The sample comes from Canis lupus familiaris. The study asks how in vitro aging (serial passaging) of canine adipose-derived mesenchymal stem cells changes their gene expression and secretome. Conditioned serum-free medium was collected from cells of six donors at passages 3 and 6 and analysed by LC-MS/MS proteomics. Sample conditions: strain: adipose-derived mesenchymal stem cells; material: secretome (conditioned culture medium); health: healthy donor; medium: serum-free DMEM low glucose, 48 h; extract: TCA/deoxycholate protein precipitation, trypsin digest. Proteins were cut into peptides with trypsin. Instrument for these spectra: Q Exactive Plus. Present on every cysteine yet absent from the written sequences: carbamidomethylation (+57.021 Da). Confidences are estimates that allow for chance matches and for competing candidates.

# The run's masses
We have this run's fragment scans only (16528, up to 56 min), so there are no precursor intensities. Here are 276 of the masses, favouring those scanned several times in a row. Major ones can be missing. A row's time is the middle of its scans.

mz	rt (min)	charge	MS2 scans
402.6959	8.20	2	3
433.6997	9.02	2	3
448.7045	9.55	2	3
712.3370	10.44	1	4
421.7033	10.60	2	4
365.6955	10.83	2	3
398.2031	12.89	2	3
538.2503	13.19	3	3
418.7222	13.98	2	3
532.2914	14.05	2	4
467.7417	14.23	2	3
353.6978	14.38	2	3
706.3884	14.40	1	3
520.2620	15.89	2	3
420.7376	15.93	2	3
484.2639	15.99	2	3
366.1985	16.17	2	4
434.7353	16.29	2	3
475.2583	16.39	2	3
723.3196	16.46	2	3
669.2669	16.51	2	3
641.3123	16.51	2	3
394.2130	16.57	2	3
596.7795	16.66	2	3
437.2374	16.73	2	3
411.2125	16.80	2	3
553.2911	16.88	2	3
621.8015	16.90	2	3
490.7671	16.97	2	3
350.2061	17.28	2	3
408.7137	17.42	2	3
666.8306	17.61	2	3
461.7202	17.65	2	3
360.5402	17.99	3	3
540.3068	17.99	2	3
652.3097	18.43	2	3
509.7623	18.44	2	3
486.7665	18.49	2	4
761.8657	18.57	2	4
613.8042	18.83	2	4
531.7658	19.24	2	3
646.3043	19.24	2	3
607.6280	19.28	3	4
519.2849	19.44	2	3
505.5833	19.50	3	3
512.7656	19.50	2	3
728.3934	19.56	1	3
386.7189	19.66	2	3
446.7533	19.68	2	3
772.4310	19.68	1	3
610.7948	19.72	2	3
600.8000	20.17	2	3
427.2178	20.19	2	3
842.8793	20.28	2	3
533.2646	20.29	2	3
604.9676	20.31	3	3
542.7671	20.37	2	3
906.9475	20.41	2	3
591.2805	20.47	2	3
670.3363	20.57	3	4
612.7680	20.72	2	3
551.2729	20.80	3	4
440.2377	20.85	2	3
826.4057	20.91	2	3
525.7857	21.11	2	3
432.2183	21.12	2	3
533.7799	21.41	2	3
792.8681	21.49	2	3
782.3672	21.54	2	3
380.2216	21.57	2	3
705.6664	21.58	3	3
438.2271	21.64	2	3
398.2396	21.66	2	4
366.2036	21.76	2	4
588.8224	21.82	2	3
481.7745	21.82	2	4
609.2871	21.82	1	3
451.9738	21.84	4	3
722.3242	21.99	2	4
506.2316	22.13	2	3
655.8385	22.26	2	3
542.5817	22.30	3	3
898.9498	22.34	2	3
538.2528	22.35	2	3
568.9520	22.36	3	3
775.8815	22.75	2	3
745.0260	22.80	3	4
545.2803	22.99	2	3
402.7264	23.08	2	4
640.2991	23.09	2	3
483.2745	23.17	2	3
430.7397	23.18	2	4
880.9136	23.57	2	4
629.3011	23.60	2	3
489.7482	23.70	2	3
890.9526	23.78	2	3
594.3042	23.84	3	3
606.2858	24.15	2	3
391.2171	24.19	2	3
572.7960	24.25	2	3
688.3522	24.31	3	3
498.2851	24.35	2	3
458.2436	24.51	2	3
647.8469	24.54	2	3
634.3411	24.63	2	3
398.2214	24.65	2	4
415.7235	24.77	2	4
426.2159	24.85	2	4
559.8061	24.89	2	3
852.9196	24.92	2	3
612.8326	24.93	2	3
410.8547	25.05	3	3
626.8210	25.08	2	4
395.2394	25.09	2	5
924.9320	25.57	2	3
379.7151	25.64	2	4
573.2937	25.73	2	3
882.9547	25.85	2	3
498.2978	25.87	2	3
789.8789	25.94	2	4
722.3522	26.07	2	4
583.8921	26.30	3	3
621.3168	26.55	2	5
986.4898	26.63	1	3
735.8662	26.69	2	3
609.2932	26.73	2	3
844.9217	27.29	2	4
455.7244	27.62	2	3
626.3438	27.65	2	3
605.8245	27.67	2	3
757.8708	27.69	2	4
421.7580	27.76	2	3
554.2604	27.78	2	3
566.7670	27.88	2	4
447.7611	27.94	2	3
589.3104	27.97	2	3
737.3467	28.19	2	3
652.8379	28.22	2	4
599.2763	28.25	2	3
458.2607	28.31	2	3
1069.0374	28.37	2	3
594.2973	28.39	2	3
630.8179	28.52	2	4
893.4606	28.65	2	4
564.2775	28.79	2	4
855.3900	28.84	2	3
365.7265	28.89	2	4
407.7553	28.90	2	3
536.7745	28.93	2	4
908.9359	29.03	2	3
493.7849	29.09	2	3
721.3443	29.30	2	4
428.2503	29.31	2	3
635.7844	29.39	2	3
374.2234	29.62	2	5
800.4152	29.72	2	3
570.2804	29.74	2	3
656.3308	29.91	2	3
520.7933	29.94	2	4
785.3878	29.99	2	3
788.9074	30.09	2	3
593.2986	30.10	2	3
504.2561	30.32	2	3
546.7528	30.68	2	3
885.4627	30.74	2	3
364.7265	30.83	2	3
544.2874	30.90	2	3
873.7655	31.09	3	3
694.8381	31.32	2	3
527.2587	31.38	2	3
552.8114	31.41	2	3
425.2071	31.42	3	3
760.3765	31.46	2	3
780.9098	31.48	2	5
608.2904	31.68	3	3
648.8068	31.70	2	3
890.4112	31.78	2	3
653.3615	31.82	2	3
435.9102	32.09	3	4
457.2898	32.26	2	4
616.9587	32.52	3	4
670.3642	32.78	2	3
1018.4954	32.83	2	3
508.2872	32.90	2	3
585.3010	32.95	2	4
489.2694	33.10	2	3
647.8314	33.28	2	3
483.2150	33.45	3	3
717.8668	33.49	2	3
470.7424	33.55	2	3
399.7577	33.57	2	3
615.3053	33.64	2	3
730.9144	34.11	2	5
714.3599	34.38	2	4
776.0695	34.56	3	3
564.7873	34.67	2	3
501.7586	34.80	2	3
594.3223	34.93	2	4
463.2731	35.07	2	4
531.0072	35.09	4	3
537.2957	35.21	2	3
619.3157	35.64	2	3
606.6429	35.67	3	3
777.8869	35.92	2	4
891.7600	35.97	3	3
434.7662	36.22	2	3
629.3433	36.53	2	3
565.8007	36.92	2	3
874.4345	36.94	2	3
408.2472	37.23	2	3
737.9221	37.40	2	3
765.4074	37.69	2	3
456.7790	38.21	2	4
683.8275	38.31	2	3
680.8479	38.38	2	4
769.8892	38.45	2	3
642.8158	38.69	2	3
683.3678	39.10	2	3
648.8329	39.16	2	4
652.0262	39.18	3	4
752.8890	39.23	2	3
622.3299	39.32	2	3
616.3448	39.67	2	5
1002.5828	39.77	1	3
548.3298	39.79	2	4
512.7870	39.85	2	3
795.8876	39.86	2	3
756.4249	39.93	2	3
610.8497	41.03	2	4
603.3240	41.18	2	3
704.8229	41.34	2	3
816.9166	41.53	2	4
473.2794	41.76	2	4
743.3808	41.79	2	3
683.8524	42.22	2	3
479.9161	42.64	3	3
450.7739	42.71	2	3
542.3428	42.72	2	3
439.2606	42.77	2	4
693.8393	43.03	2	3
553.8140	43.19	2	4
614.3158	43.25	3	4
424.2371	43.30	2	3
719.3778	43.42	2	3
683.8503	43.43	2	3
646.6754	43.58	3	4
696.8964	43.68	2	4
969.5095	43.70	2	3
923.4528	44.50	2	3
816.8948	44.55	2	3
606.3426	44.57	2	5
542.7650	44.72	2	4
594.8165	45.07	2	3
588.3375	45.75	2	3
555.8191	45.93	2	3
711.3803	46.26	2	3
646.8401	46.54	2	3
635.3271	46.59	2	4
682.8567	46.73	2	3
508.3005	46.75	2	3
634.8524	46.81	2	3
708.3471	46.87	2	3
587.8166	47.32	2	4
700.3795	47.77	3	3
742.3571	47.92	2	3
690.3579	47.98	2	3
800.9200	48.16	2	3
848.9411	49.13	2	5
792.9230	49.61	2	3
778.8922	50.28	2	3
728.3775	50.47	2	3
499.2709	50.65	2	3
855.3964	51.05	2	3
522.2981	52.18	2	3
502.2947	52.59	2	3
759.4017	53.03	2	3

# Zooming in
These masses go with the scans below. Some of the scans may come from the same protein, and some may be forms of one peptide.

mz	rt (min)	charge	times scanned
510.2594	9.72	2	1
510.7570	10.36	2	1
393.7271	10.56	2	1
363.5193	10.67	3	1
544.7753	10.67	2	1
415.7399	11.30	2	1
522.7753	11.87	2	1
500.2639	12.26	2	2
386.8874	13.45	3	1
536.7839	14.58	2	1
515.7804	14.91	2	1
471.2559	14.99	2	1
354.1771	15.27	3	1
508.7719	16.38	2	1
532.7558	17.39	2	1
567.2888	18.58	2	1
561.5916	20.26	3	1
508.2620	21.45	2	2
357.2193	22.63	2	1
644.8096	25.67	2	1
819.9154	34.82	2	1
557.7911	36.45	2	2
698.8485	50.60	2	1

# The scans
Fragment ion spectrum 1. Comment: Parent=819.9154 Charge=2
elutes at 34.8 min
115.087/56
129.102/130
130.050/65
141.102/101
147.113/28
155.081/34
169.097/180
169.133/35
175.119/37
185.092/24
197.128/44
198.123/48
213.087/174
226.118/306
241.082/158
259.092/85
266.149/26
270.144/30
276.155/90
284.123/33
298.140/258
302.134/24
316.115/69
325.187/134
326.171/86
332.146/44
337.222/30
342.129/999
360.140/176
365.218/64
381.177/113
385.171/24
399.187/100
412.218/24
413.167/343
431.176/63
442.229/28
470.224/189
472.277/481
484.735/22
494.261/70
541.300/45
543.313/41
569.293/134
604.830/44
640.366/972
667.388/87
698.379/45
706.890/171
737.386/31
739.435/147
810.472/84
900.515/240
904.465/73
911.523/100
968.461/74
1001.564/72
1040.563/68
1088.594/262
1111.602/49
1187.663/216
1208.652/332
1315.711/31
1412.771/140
Possible peptides:
  [Acetyl]-SETAPAETAVPAPVEK (prob. 99%)
Source protein: a variant or close relative of Histone H2B (A0A8C0TVM6)
Assigned peaks:
y1 +K	147.113
y2 +E	276.155
y4 +PV	472.277
y5 +A	543.313
y6 +P	640.366
y7 +V	739.435
y8 +A	810.472
y9 +T	911.523
y10 +E	1040.563
y11 +A	1111.602
y12 +P	1208.652
y12²⁺	604.830
b1 +[Acetyl]-S	130.050
b2 +E	259.092
b3 +T	360.140
b4 +A	431.176
y1-H2O	129.102
b2-H2O	241.082
b3-H2O	342.129
b4-H2O	413.167
a3	332.146
int(AP-CO)	141.102
int(AP)	169.097
int(VP-CO)	169.133
int(VP)	197.128
int(PAP)	266.149
int(TAP)	270.144
int(ETA-H2O)	284.123
int(PAE)	298.140
int(ETA)	302.134
int(PVE)	326.171
int(VPAP)	365.218
int(ETAP)	399.187
int(PAETA)	470.224
int(PAPVE)	494.261
int(PAETAV)	569.293
Probable co-eluting peptide: KVPQVSTPTLVEVSR (2+, m/z 820.47): y1 175.119, y8 900.515, y9 1001.564, y10 1088.594, y11 1187.663, y13 1412.771

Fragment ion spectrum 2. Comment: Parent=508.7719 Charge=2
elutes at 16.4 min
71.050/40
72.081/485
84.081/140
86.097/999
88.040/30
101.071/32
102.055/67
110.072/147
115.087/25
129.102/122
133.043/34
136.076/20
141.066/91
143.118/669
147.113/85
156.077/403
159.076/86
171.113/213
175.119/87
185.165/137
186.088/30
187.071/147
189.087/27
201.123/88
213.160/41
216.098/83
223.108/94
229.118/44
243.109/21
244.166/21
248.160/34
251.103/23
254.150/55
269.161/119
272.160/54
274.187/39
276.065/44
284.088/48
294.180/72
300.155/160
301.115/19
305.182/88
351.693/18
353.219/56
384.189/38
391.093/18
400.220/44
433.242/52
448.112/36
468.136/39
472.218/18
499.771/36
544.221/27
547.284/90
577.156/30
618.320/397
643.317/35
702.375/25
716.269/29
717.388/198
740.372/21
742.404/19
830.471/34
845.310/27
Possible peptides:
  ADLVANQGTK (prob. 99%)
Source protein: Ribosome-binding protein 1 (RRBP1, Q28298)
Assigned peaks:
y1 +K	147.113
y2 +T	248.160
y3 +G	305.182
y4 +Q	433.242
y5 +N	547.284
y6 +A	618.320
y7 +V	717.388
y8 +L	830.471
b2 +AD	187.071
b3 +L	300.155
y1-H2O	129.102
a2	159.076
a3	272.160
p-H2O²⁺	499.771
int(VA-CO)	143.118
int(VA)	171.113
int(LV-CO)	185.165
int(AN)	186.088
int(DL-CO)	201.123
int(LV)	213.160
int(DL)	229.118
int(NQ)	243.109
immonium V	72.081
immonium K-NH3	84.081
immonium L/I	86.097
immonium D	88.040
immonium Q	101.071

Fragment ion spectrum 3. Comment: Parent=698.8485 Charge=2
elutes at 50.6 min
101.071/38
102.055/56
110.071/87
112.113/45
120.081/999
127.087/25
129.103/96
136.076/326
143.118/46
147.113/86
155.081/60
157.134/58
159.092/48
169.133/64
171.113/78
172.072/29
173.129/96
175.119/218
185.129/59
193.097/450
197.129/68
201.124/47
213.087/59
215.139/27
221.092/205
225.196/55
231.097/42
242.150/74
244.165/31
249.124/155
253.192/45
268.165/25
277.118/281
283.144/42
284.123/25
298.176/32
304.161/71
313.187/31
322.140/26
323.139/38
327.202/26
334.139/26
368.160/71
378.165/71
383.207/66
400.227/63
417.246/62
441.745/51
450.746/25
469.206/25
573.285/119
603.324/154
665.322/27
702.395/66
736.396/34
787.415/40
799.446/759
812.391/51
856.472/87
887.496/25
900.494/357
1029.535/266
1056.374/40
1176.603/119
Possible peptides:
  GYFETPVWIER (prob. 99%)
Source protein: Neutral alpha-glucosidase AB (GANAB, A0A8C0MBF0)
Assigned peaks:
y1 +R	175.119
y2 +E	304.161
y3 +I	417.246
y4 +W	603.324
y5 +V	702.395
y6 +P	799.446
y6²⁺	400.227
y7 +T	900.494
y7²⁺	450.746
y8 +E	1029.535
y9 +F	1176.603
b2 +GY	221.092
b3 +F	368.160
y7-H2O²⁺	441.745
a2	193.097
int(PV-CO)	169.133
int(PV)	197.129
int(ET-H2O)	213.087
int(ET)	231.097
int(FE-CO)	249.124
int(FE)	277.118
int(TPV)	298.176
int(FET)	378.165
int(PVW)	383.207
immonium E	102.055
immonium F	120.081
immonium Y	136.076
immonium W	159.092

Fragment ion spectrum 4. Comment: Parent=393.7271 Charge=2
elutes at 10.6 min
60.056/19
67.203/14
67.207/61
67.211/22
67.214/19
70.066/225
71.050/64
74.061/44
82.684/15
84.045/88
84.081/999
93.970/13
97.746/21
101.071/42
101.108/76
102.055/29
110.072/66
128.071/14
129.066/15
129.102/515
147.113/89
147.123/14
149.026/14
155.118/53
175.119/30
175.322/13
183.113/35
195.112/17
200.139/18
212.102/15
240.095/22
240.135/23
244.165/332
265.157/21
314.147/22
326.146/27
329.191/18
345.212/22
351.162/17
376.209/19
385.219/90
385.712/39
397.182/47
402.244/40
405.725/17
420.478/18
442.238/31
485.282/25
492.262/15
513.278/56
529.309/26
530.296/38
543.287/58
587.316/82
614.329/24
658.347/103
Possible peptides:
  KAGGAGTPK (prob. 99%)
Source protein: a variant or close relative of Histone H2B (A0A8C0TVM6)
Assigned peaks:
y1 +K	147.113
y2 +P	244.165
y3 +T	345.212
y6 +GAG	530.296
y7 +G	587.316
y8 +A	658.347
b2 +KA	200.139
b5 +GGA	385.219
b6 +G	442.238
b7 +T	543.287
y1-H2O	129.102
b2-NH3	183.113
b3-NH3	240.135
a1	101.108
immonium P	70.066
immonium T	74.061
immonium K-NH3	84.081

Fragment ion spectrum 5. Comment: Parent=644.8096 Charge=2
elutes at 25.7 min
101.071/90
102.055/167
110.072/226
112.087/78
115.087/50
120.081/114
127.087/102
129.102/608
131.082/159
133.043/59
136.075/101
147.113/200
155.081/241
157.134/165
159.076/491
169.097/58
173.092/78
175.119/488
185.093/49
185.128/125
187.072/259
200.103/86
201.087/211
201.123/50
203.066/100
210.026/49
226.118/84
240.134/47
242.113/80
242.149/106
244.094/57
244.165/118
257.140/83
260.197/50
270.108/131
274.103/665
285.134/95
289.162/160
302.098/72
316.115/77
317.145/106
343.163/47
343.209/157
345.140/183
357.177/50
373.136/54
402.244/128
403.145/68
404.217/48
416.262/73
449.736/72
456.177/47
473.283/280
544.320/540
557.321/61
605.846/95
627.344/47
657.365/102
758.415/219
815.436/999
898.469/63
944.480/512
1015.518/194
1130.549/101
Possible peptides:
  ASDAEGDVAALNR (prob. 99%)
Source protein: a variant or close relative of Ras-related protein SEC4 (TPM4, A0A8I3Q4E9)
Assigned peaks:
y1 +R	175.119
y2 +N	289.162
y3 +L	402.244
y4 +A	473.283
y5 +A	544.320
y7 +DV	758.415
y8 +G	815.436
y9 +E	944.480
y10 +A	1015.518
y11 +D	1130.549
b2 +AS	159.076
b3 +D	274.103
b4 +A	345.140
b5-H2O	456.177
a2	131.082
a4	317.145
int(AL-CO)	157.134
int(AE-CO)	173.092
int(AL)	185.128
int(DA)	187.072
int(AE)	201.087
int(SD)	203.066
int(VAA)	242.149
int(EGD)	302.098
int(DAE)	316.115
int(GDVA)	343.163
int(DVAA)	357.177
int(DAEG)	373.136
int(SDAE)	403.145
immonium E	102.055
immonium R-NH3	112.087

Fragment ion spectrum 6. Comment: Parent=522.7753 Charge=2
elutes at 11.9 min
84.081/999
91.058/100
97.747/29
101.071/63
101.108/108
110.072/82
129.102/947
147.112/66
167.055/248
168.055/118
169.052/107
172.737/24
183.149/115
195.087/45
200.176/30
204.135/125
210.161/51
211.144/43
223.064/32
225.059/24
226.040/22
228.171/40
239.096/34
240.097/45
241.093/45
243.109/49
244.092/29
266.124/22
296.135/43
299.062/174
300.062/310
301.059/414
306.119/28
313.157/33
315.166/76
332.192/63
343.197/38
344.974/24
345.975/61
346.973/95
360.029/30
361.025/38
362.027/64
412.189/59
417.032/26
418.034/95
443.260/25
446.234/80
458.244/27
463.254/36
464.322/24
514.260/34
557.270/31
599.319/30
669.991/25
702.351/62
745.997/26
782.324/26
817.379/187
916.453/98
Possible peptides:
  KVDGAQNQGK (prob. 99%)
Source protein: Ribosome-binding protein 1 (RRBP1, Q28298)
Assigned peaks:
y1 +K	147.112
y2 +G	204.135
y3 +Q	332.192
y4 +N	446.234
y7 +GAQ	702.351
y8 +D	817.379
y9 +V	916.453
b2 +KV	228.171
b3 +D	343.197
b6 +GAQ	599.319
y1-H2O	129.102
y3-NH3	315.166
y5-NH3	557.270
b2-H2O	210.161
b2-NH3	211.144
a1	101.108
a2	200.176
p-NH3²⁺	514.260
immonium K-NH3	84.081
immonium Q	101.071

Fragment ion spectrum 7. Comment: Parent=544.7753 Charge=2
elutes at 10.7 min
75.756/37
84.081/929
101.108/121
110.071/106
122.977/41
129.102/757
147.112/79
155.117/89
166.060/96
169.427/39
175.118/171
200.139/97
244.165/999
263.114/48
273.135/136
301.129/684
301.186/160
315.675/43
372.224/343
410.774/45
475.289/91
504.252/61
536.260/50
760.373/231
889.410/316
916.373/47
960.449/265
Possible peptides:
  KAEGAQNQSR (prob. 99%)
Source protein: Ribosome-binding protein 1 (RRBP1, Q28298)
Assigned peaks:
y1 +R	175.118
y4 +NQS	504.252
y7 +GAQ	760.373
y8 +E	889.410
y9 +A	960.449
b2 +KA	200.139
a1	101.108
a3	301.186
p-NH3²⁺	536.260
immonium K-NH3	84.081

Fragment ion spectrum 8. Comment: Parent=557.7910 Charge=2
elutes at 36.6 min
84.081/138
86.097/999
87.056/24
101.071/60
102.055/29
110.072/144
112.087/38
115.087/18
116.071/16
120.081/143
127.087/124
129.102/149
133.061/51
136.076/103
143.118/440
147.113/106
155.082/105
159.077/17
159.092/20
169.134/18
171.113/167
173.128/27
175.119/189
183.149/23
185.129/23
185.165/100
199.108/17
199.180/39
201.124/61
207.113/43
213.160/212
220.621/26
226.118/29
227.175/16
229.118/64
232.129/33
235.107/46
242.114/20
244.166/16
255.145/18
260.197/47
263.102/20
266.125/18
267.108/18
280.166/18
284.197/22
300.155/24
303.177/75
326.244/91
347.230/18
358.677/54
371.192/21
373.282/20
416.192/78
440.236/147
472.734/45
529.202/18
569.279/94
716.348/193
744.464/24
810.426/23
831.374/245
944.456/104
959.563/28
Possible peptides:
  GLLDFEHQR (prob. 90%)
Source protein: Neutral alpha-glucosidase AB (GANAB, A0A8C0MBF0)
Assigned peaks:
y1 +R	175.119
y2 +Q	303.177
y3 +H	440.236
y4 +E	569.279
y5 +F	716.348
y5²⁺	358.677
y6 +D	831.374
y6²⁺	416.192
y7 +L	944.456
y7²⁺	472.734
b2 +GL	171.113
b3 +L	284.197
a2	143.118
int(LL-CO)	199.180
int(LD-CO)	201.124
int(LL)	227.175
int(LD)	229.118
int(DF-CO)	235.107
int(DF)	263.102
int(HQ)	266.125
int(EH)	267.108
int(DFEH)	529.202
immonium L/I	86.097
immonium Q	101.071
immonium E	102.055
immonium H	110.072
immonium R-NH3	112.087
immonium F	120.081

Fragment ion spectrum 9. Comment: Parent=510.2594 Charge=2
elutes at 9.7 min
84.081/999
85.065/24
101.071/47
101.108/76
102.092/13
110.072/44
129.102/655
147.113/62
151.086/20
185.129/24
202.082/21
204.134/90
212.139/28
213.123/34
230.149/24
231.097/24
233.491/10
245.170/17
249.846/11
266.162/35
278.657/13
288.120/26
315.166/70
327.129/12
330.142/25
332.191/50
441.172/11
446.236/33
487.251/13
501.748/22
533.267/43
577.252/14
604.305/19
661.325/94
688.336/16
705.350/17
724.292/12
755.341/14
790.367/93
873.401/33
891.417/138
Possible peptides:
  KTEGASNQGK (prob. 99%)
Source protein: Ribosome-binding protein 1 (RRBP1, Q28298)
Assigned peaks:
y1 +K	147.113
y2 +G	204.134
y3 +Q	332.191
y4 +N	446.236
y5 +S	533.267
y6 +A	604.305
y7 +G	661.325
y8 +E	790.367
y9 +T	891.417
b2 +KT	230.149
b5 +EGA	487.251
b9	873.401
y1-H2O	129.102
y3-NH3	315.166
b2-H2O	212.139
b2-NH3	213.123
a1	101.108
p-NH3²⁺	501.748
int(TEG)	288.120
int(SNQ)	330.142
immonium K-NH3	84.081
immonium Q	101.071

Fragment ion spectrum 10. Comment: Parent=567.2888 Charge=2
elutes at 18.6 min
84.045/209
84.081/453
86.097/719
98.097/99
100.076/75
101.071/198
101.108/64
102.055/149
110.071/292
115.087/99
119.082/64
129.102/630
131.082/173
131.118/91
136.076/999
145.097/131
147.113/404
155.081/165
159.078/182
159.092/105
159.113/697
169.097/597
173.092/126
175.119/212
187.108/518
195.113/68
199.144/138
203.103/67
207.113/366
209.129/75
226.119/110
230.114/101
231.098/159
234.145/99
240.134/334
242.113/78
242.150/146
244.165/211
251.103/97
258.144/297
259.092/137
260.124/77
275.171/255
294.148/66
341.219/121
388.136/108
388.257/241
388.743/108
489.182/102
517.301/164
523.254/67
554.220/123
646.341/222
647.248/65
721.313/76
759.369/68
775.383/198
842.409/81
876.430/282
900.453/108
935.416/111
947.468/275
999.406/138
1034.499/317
Possible peptides:
  VSATEEELQK (prob. 99%)
Source protein: Ribosome-binding protein 1 (RRBP1, Q28298)
Assigned peaks:
y1 +K	147.113
y2 +Q	275.171
y3 +L	388.257
y4 +E	517.301
y5 +E	646.341
y6 +E	775.383
y7 +T	876.430
y8 +A	947.468
y9 +S	1034.499
b2 +VS	187.108
b3 +A	258.144
y1-H2O	129.102
b2-H2O	169.097
b3-H2O	240.134
a2	159.113
int(SA-CO)	131.082
int(AT-CO)	145.097
int(AT-H2O)	155.081
int(SA)	159.078
int(AT)	173.092
int(TE-CO)	203.103
int(TE)	231.098
int(SAT-H2O)	242.113
int(LQ)	242.150
int(EE)	259.092
int(SAT)	260.124
int(EEE)	388.136
int(TEEE)	489.182
immonium E-H2O	84.045
immonium K-NH3	84.081
immonium L/I	86.097
immonium Q	101.071
immonium K	101.108
immonium E	102.055

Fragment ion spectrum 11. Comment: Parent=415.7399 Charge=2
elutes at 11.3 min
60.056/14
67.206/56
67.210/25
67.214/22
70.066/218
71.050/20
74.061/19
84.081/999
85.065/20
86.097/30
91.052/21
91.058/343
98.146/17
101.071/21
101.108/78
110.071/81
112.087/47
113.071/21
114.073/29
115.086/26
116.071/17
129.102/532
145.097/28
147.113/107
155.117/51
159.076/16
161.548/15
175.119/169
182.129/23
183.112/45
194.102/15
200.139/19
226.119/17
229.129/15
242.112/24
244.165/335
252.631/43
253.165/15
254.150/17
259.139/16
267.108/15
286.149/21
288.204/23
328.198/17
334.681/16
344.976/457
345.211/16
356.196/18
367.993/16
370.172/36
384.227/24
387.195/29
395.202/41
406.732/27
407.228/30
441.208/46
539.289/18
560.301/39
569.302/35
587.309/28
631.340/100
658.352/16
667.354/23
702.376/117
Possible peptides:
  KAAGTGTPK (prob. 99%)
Source protein: Histone H2B (A0A8C0TVM6)
Assigned peaks:
y1 +K	147.113
y2 +P	244.165
y3 +T	345.211
y6 +GTG	560.301
y7 +A	631.340
y8 +A	702.376
b2 +KA	200.139
b4 +AG	328.198
b7 +TGT	587.309
y1-H2O	129.102
y4-H2O	384.227
b2-H2O	182.129
b2-NH3	183.112
b3-H2O	253.165
b3-NH3	254.150
b7-H2O	569.302
a1	101.108
p-H2O²⁺	406.732
p-NH3²⁺	407.228
immonium P	70.066
immonium T	74.061
immonium K-NH3	84.081

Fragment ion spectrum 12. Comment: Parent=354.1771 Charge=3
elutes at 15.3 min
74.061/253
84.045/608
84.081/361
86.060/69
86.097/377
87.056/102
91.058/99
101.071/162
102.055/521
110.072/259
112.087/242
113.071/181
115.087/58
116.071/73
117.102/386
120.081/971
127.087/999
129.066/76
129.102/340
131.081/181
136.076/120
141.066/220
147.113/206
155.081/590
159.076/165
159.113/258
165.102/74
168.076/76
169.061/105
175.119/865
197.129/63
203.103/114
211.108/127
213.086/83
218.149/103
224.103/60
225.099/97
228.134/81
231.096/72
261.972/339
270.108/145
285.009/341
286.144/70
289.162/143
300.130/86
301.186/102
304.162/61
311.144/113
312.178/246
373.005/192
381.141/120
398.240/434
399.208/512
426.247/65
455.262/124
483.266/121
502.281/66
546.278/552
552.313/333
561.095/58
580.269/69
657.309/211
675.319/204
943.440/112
Possible peptides:
  VQGTEFSHR (prob. 99%)
Source protein: Apolipoprotein B (APOB, A0A8I3S4D1)
Assigned peaks:
y1 +R	175.119
y2 +H	312.178
y3 +S	399.208
y4 +F	546.278
y5 +E	675.319
b2 +VQ	228.134
y5-H2O	657.309
y8-H2O	943.440
b2-NH3	211.108
immonium T	74.061
immonium E-H2O	84.045
immonium Q	101.071
immonium E	102.055
immonium H	110.072
immonium R-NH3	112.087
immonium F	120.081

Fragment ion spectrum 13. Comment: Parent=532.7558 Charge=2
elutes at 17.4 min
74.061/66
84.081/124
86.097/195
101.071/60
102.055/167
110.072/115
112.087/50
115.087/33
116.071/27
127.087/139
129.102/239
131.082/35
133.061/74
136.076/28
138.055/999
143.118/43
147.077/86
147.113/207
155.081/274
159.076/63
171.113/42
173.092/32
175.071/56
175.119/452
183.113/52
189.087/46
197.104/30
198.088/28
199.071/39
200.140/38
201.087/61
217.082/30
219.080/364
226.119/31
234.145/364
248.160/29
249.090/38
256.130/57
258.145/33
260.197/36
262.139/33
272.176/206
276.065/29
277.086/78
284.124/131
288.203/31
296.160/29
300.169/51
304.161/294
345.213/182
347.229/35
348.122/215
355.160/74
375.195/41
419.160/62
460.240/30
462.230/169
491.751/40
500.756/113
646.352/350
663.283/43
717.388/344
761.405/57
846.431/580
Possible peptides:
  AM[Oxidation]EALASAER (prob. 99%)
Source protein: Ribosome-binding protein 1 (RRBP1, Q28298)
Assigned peaks:
y1 +R	175.119
y2 +E	304.161
y3 +A	375.195
y4 +S	462.230
y6 +LA	646.352
y7 +A	717.388
y8 +E	846.431
b2 +AM[Oxidation]	219.080
b3 +E	348.122
b4 +A	419.160
b2-CH4SO	155.081
b3-CH4SO	284.124
b4-CH4SO	355.160
p-CH4SO²⁺	500.756
immonium L/I	86.097
immonium E	102.055
immonium R-NH3	112.087

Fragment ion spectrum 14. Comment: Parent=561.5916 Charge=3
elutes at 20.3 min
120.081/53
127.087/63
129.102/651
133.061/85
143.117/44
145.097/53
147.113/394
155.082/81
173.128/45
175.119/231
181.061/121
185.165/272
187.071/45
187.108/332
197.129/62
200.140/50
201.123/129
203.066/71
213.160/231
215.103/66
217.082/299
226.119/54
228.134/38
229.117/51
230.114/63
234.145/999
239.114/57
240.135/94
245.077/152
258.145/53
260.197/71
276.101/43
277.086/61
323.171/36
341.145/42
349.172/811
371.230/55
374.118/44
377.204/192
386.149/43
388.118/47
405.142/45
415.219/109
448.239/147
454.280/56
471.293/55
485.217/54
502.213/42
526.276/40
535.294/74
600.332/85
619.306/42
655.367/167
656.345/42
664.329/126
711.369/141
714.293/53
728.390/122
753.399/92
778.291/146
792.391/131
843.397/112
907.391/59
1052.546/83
Possible peptides:
  DEEKM[Oxidation]EIQEM[Oxidation]QLK (prob. 50%)
  DEEKM[Oxidation]ELQEM[Oxidation]QLK (prob. 50%)
Leucine and isoleucine cannot be told apart here.
Source protein: Ras-related protein SEC4 (TPM4, A0A8I3Q4E9)
Assigned peaks (best match):
y1 +K	147.113
y2 +L	260.197
y4 +M[Oxidation]Q	535.294
y5 +E	664.329
y6 +Q	792.391
b2 +DE	245.077
b3 +E	374.118
b4 +K	502.213
b6 +M[Oxidation]E	778.291
y1-H2O	129.102
y3-NH3	371.230
y4-CH4SO	471.293
y5-CH4SO	600.332
y6-CH4SO	728.390
b6-CH4SO	714.293
a2	217.082

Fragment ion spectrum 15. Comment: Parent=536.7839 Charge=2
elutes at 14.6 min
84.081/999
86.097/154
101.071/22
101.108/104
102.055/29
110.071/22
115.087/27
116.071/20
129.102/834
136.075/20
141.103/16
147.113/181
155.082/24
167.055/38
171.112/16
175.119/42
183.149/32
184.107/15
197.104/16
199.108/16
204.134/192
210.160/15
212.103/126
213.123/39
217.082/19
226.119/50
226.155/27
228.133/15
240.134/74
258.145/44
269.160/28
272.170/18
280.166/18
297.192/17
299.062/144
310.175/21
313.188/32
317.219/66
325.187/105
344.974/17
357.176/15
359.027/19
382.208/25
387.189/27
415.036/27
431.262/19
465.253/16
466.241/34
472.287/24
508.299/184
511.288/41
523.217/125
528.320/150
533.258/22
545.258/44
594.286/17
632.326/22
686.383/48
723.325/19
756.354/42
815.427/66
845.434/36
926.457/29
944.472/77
Possible peptides:
  KEEGTPNLGK (prob. 99%)
Source protein: Ribosome-binding protein 1 (RRBP1, Q28298)
Assigned peaks:
y1 +K	147.113
y2 +G	204.134
y3 +L	317.219
y4 +N	431.262
y5 +P	528.320
y7 +GT	686.383
y8 +E	815.427
y9 +E	944.472
b2 +KE	258.145
b3 +E	387.189
b5 +GT	545.258
b7 +PN	756.354
b9 +LG	926.457
y1-H2O	129.102
y5-NH3	511.288
b2-H2O	240.134
a1	101.108
int(PNL)	325.187
int(PNLG)	382.208
immonium K-NH3	84.081
immonium L/I	86.097
immonium E	102.055

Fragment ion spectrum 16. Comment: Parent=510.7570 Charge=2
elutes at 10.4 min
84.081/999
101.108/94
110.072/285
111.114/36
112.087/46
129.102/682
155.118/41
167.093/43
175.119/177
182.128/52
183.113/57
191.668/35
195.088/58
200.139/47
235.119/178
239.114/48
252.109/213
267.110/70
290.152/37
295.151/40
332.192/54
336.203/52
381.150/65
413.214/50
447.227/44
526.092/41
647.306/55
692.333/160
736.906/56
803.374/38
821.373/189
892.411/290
Possible peptides:
  KAEGTSSQGR (prob. 99%)
Source protein: Ribosome-binding protein 1 (RRBP1, Q28298)
Assigned peaks:
y1 +R	175.119
y4 +SQG	447.227
y7 +GTS	692.333
y8 +E	821.373
y9 +A	892.411
b2 +KA	200.139
b2-H2O	182.128
b2-NH3	183.113
a1	101.108
immonium K-NH3	84.081
immonium R-NH3	112.087

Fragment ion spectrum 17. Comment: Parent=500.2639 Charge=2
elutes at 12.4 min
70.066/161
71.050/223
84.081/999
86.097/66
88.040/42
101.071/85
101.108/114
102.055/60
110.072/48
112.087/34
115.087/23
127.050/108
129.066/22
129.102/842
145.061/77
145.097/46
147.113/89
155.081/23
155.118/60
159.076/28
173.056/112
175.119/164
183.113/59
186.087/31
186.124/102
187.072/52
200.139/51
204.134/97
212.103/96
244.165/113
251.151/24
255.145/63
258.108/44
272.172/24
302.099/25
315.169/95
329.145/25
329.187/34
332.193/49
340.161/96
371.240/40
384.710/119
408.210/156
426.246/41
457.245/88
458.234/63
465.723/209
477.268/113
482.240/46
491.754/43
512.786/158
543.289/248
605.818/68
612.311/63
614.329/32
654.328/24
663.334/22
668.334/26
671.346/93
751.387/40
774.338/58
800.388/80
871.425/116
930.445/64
Possible peptides:
  KAEGAPNQGK (prob. 99%)
Source protein: Ribosome-binding protein 1 (RRBP1, Q28298)
Assigned peaks:
y1 +K	147.113
y2 +G	204.134
y3 +Q	332.193
y5 +PN	543.289
y6 +A	614.329
y7 +G	671.346
y8 +E	800.388
y9 +A	871.425
b2 +KA	200.139
b5 +EGA	457.245
b7 +PN	668.334
y1-H2O	129.102
y2-H2O	186.124
y3-NH3	315.169
y7-NH3	654.328
b2-NH3	183.113
a1	101.108
p-NH3²⁺	491.754
int(AEG)	258.108
int(AEGA)	329.145
int(PNQ)	340.161
immonium P	70.066
immonium K-NH3	84.081
immonium Q	101.071
immonium E	102.055

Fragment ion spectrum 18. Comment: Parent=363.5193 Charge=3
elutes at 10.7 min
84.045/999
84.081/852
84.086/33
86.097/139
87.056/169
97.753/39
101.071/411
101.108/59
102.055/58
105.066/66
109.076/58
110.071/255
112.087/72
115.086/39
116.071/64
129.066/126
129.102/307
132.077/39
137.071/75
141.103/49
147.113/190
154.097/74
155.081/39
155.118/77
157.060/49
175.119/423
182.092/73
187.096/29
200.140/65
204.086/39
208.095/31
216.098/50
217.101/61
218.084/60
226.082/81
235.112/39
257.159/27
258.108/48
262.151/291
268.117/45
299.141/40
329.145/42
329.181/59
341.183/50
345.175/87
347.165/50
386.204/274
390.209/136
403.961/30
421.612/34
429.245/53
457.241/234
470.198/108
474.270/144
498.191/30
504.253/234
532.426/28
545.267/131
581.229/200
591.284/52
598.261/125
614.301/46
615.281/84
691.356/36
The same neutral mass as scan 7, in a different charge state and at about the same time. Shared peaks include scan 7's b2, y1 and y4.
Possible peptides:
  KAEGAQNQSR (prob. 99%)
Source protein: Ribosome-binding protein 1 (RRBP1, Q28298)
Assigned peaks:
y1 +R	175.119
y2 +S	262.151
y3 +Q	390.209
y4 +N	504.253
b2 +KA	200.140
b3 +E	329.181
b4 +G	386.204
b5 +A	457.241
y3-NH3²⁺	187.096
y5-H2O	614.301
y5-NH3	615.281
a1	101.108
a5	429.245
int(AEG)	258.108
int(AEGA)	329.145
immonium E-H2O	84.045
immonium K-NH3	84.081
immonium N	87.056
immonium Q	101.071
immonium E	102.055
immonium R-NH3	112.087

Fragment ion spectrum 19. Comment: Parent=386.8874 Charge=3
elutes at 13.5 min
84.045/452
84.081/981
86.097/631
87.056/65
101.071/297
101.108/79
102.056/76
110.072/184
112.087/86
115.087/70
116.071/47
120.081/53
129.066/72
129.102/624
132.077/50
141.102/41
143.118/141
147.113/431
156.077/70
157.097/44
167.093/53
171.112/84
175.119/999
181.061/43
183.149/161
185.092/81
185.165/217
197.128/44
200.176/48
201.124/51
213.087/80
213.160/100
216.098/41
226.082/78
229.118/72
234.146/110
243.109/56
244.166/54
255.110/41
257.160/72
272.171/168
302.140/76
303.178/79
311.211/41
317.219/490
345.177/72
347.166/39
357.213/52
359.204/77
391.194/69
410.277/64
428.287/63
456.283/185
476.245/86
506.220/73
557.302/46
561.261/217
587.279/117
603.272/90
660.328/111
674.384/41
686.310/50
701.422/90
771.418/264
Possible peptides:
  KVEVVQNQSK (prob. 90%)
Source protein: Ribosome-binding protein 1 (RRBP1, Q28298)
Assigned peaks:
y1 +K	147.113
y2 +S	234.146
y4 +NQ	476.245
b3 +KVE	357.213
b4 +V	456.283
y1-H2O	129.102
y3-NH3	345.177
y5-NH3	587.279
a1	101.108
a2	200.176
a4	428.287
immonium E-H2O	84.045
immonium K-NH3	84.081
immonium N	87.056
immonium Q	101.071
immonium E	102.056

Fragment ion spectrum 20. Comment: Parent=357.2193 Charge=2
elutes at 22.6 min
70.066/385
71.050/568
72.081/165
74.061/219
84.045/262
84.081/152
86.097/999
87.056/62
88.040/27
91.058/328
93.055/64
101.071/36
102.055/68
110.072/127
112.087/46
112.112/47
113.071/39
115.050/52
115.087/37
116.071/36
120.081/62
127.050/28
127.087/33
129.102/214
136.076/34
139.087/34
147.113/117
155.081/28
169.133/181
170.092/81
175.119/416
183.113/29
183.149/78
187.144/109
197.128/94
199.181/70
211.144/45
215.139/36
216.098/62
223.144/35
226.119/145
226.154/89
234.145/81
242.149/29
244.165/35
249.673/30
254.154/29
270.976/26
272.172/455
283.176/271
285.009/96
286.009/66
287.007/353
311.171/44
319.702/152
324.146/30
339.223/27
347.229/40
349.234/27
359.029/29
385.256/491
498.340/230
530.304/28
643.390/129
Possible peptides:
  GGTIIPR (prob. 95%)
Source protein: Neutral alpha-glucosidase AB (GANAB, A0A8C0MBF0)
Assigned peaks:
y1 +R	175.119
y2 +P	272.172
y3 +I	385.256
y4 +I	498.340
y4²⁺	249.673
b2 +GG	115.050
b3 +T	216.098
y6-H2O²⁺	319.702
b4-H2O	311.171
a2	87.056
int(IP-CO)	183.149
int(TI-CO)	187.144
int(TI-H2O)	197.128
int(IP)	211.144
int(TI)	215.139
immonium P	70.066
immonium T	74.061
immonium L/I	86.097
immonium R-NH3	112.087

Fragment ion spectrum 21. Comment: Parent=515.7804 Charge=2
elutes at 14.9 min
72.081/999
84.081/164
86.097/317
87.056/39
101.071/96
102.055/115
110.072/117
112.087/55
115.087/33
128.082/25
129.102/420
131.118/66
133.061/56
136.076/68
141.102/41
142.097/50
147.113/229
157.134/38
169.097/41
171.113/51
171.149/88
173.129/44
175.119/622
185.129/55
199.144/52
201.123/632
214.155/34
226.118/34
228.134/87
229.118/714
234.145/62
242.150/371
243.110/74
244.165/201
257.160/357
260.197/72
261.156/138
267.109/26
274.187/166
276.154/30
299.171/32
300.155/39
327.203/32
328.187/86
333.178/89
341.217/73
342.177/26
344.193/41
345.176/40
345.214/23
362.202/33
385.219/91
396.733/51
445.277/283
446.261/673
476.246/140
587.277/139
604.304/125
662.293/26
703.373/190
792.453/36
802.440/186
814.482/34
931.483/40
Relative to scan 19, the neutral mass is about 128.09 Da lighter. Recurring here: that scan's y1, y2 and y4. Moved by the same mass: scan 19's b3 to 229.118 (b2 here), b4 to 328.187 (b3 here).
Possible peptides:
  VEVVQNQSK (prob. 99%)
Source protein: Ribosome-binding protein 1 (RRBP1, Q28298)
Assigned peaks:
y1 +K	147.113
y2 +S	234.145
y3 +Q	362.202
y4 +N	476.246
y5 +Q	604.304
y6 +V	703.373
y7 +V	802.440
y8 +E	931.483
b2 +VE	229.118
b3 +V	328.187
y1-H2O	129.102
y3-H2O	344.193
y3-NH3	345.176
y5-NH3	587.277
a2	201.123
int(VVQ)	327.203
int(VQN)	342.177
immonium V	72.081
immonium K-NH3	84.081
immonium N	87.056
immonium Q	101.071
immonium E	102.055

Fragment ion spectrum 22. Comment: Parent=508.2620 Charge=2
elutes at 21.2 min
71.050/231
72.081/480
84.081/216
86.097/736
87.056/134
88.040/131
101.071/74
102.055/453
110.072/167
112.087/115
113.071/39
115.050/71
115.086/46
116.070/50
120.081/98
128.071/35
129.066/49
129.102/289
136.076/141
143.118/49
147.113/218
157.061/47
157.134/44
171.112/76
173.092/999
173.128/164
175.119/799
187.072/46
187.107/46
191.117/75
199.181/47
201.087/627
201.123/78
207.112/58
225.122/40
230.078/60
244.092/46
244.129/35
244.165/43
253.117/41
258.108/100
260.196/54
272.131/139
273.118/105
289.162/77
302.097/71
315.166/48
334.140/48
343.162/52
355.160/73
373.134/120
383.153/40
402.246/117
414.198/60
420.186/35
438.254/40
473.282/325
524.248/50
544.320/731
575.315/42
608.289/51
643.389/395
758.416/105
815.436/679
Compared with scan 5, the neutral mass is about 273.10 Da lighter. The peaks in common include scan 5's y1, y2, y3, y4, y5, y7 and y8.
Possible peptides:
  AEGDVAALNR (prob. 99%)
Source protein: Ras-related protein SEC4 (TPM4, A0A8I3Q4E9)
Assigned peaks:
y1 +R	175.119
y2 +N	289.162
y3 +L	402.246
y4 +A	473.282
y5 +A	544.320
y6 +V	643.389
y7 +D	758.416
y8 +G	815.436
b2 +AE	201.087
b3 +G	258.108
b4 +D	373.134
a2	173.092
int(VA-CO)	143.118
int(VA)	171.112
int(EG)	187.072
int(EGD)	302.097
int(GDVA)	343.162
immonium V	72.081
immonium L/I	86.097
immonium N	87.056
immonium D	88.040
immonium E	102.055
immonium R-NH3	112.087

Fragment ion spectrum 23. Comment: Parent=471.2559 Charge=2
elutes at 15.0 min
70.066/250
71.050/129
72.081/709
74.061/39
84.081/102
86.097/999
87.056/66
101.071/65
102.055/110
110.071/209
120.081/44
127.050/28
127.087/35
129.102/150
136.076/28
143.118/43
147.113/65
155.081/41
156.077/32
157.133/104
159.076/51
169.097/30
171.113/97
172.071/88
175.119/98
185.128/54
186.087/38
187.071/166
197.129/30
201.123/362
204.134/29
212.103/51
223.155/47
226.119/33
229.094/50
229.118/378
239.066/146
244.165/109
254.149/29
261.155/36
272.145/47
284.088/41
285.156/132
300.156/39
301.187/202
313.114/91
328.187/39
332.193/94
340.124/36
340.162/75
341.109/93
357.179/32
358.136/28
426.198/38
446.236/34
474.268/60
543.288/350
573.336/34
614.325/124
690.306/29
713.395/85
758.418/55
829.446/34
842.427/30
Possible peptides:
  VEVAPNQGK (prob. 99%)
Source protein: Ribosome-binding protein 1 (RRBP1, Q28298)
Assigned peaks:
y1 +K	147.113
y2 +G	204.134
y3 +Q	332.193
y4 +N	446.236
y5 +P	543.288
y5²⁺	272.145
y6 +A	614.325
y7 +V	713.395
b2 +VE	229.118
b3 +V	328.187
y1-H2O	129.102
a2	201.123
int(EVA)	300.156
int(PNQ)	340.162
immonium P	70.066
immonium V	72.081
immonium K-NH3	84.081
immonium N	87.056
immonium Q	101.071
immonium E	102.055

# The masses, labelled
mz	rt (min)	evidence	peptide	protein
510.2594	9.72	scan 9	KTEGASNQGK	RRBP1
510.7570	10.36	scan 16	KAEGTSSQGR	RRBP1
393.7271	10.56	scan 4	KAGGAGTPK	a variant or close relative of Histone H2B (A0A8C0TVM6)
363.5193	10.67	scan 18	KAEGAQNQSR	RRBP1
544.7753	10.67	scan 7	KAEGAQNQSR	RRBP1
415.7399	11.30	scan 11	KAAGTGTPK	Histone H2B (A0A8C0TVM6)
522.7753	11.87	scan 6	KVDGAQNQGK	RRBP1
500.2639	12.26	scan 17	KAEGAPNQGK	RRBP1
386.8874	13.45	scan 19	KVEVVQNQSK	RRBP1
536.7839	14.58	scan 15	KEEGTPNLGK	RRBP1
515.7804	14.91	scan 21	VEVVQNQSK	RRBP1
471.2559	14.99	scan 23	VEVAPNQGK	RRBP1
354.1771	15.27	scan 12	VQGTEFSHR	APOB
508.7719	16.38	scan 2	ADLVANQGTK	RRBP1
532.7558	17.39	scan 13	AM[Oxidation]EALASAER	RRBP1
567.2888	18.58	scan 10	VSATEEELQK	RRBP1
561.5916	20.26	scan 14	DEEKM[Oxidation]EIQEM[Oxidation]QLK (I or L uncertain)	TPM4
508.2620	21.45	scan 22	AEGDVAALNR	TPM4
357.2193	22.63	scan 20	GGTIIPR	GANAB
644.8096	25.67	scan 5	ASDAEGDVAALNR	a variant or close relative of TPM4
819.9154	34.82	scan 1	[Acetyl]-SETAPAETAVPAPVEK	a variant or close relative of Histone H2B (A0A8C0TVM6)
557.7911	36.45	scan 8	GLLDFEHQR	GANAB
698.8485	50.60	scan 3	GYFETPVWIER	GANAB

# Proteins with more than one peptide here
- Scans 1, 4 and 11: 3 peptides of Histone H2B (A0A8C0TVM6) or of its close relatives.
- Scans 2, 6, 7, 9, 10, 13, 15, 16, 17, 18, 19, 21 and 23: 12 peptides of Ribosome-binding protein 1 (RRBP1, Q28298). These scans cover residues 201-220, 242-250, 421-440, 451-460, 481-500, 672-681, 1156-1165 and 1289-1298 of its 1534 residues.
- Scans 3, 8 and 20: 3 peptides of Neutral alpha-glucosidase AB (GANAB, A0A8C0MBF0). These scans cover residues 174-182, 828-834 and 903-913 of its 966 residues.
- Scans 5, 14 and 22: 3 peptides of Ras-related protein SEC4 (TPM4, A0A8I3Q4E9) or of its close relatives.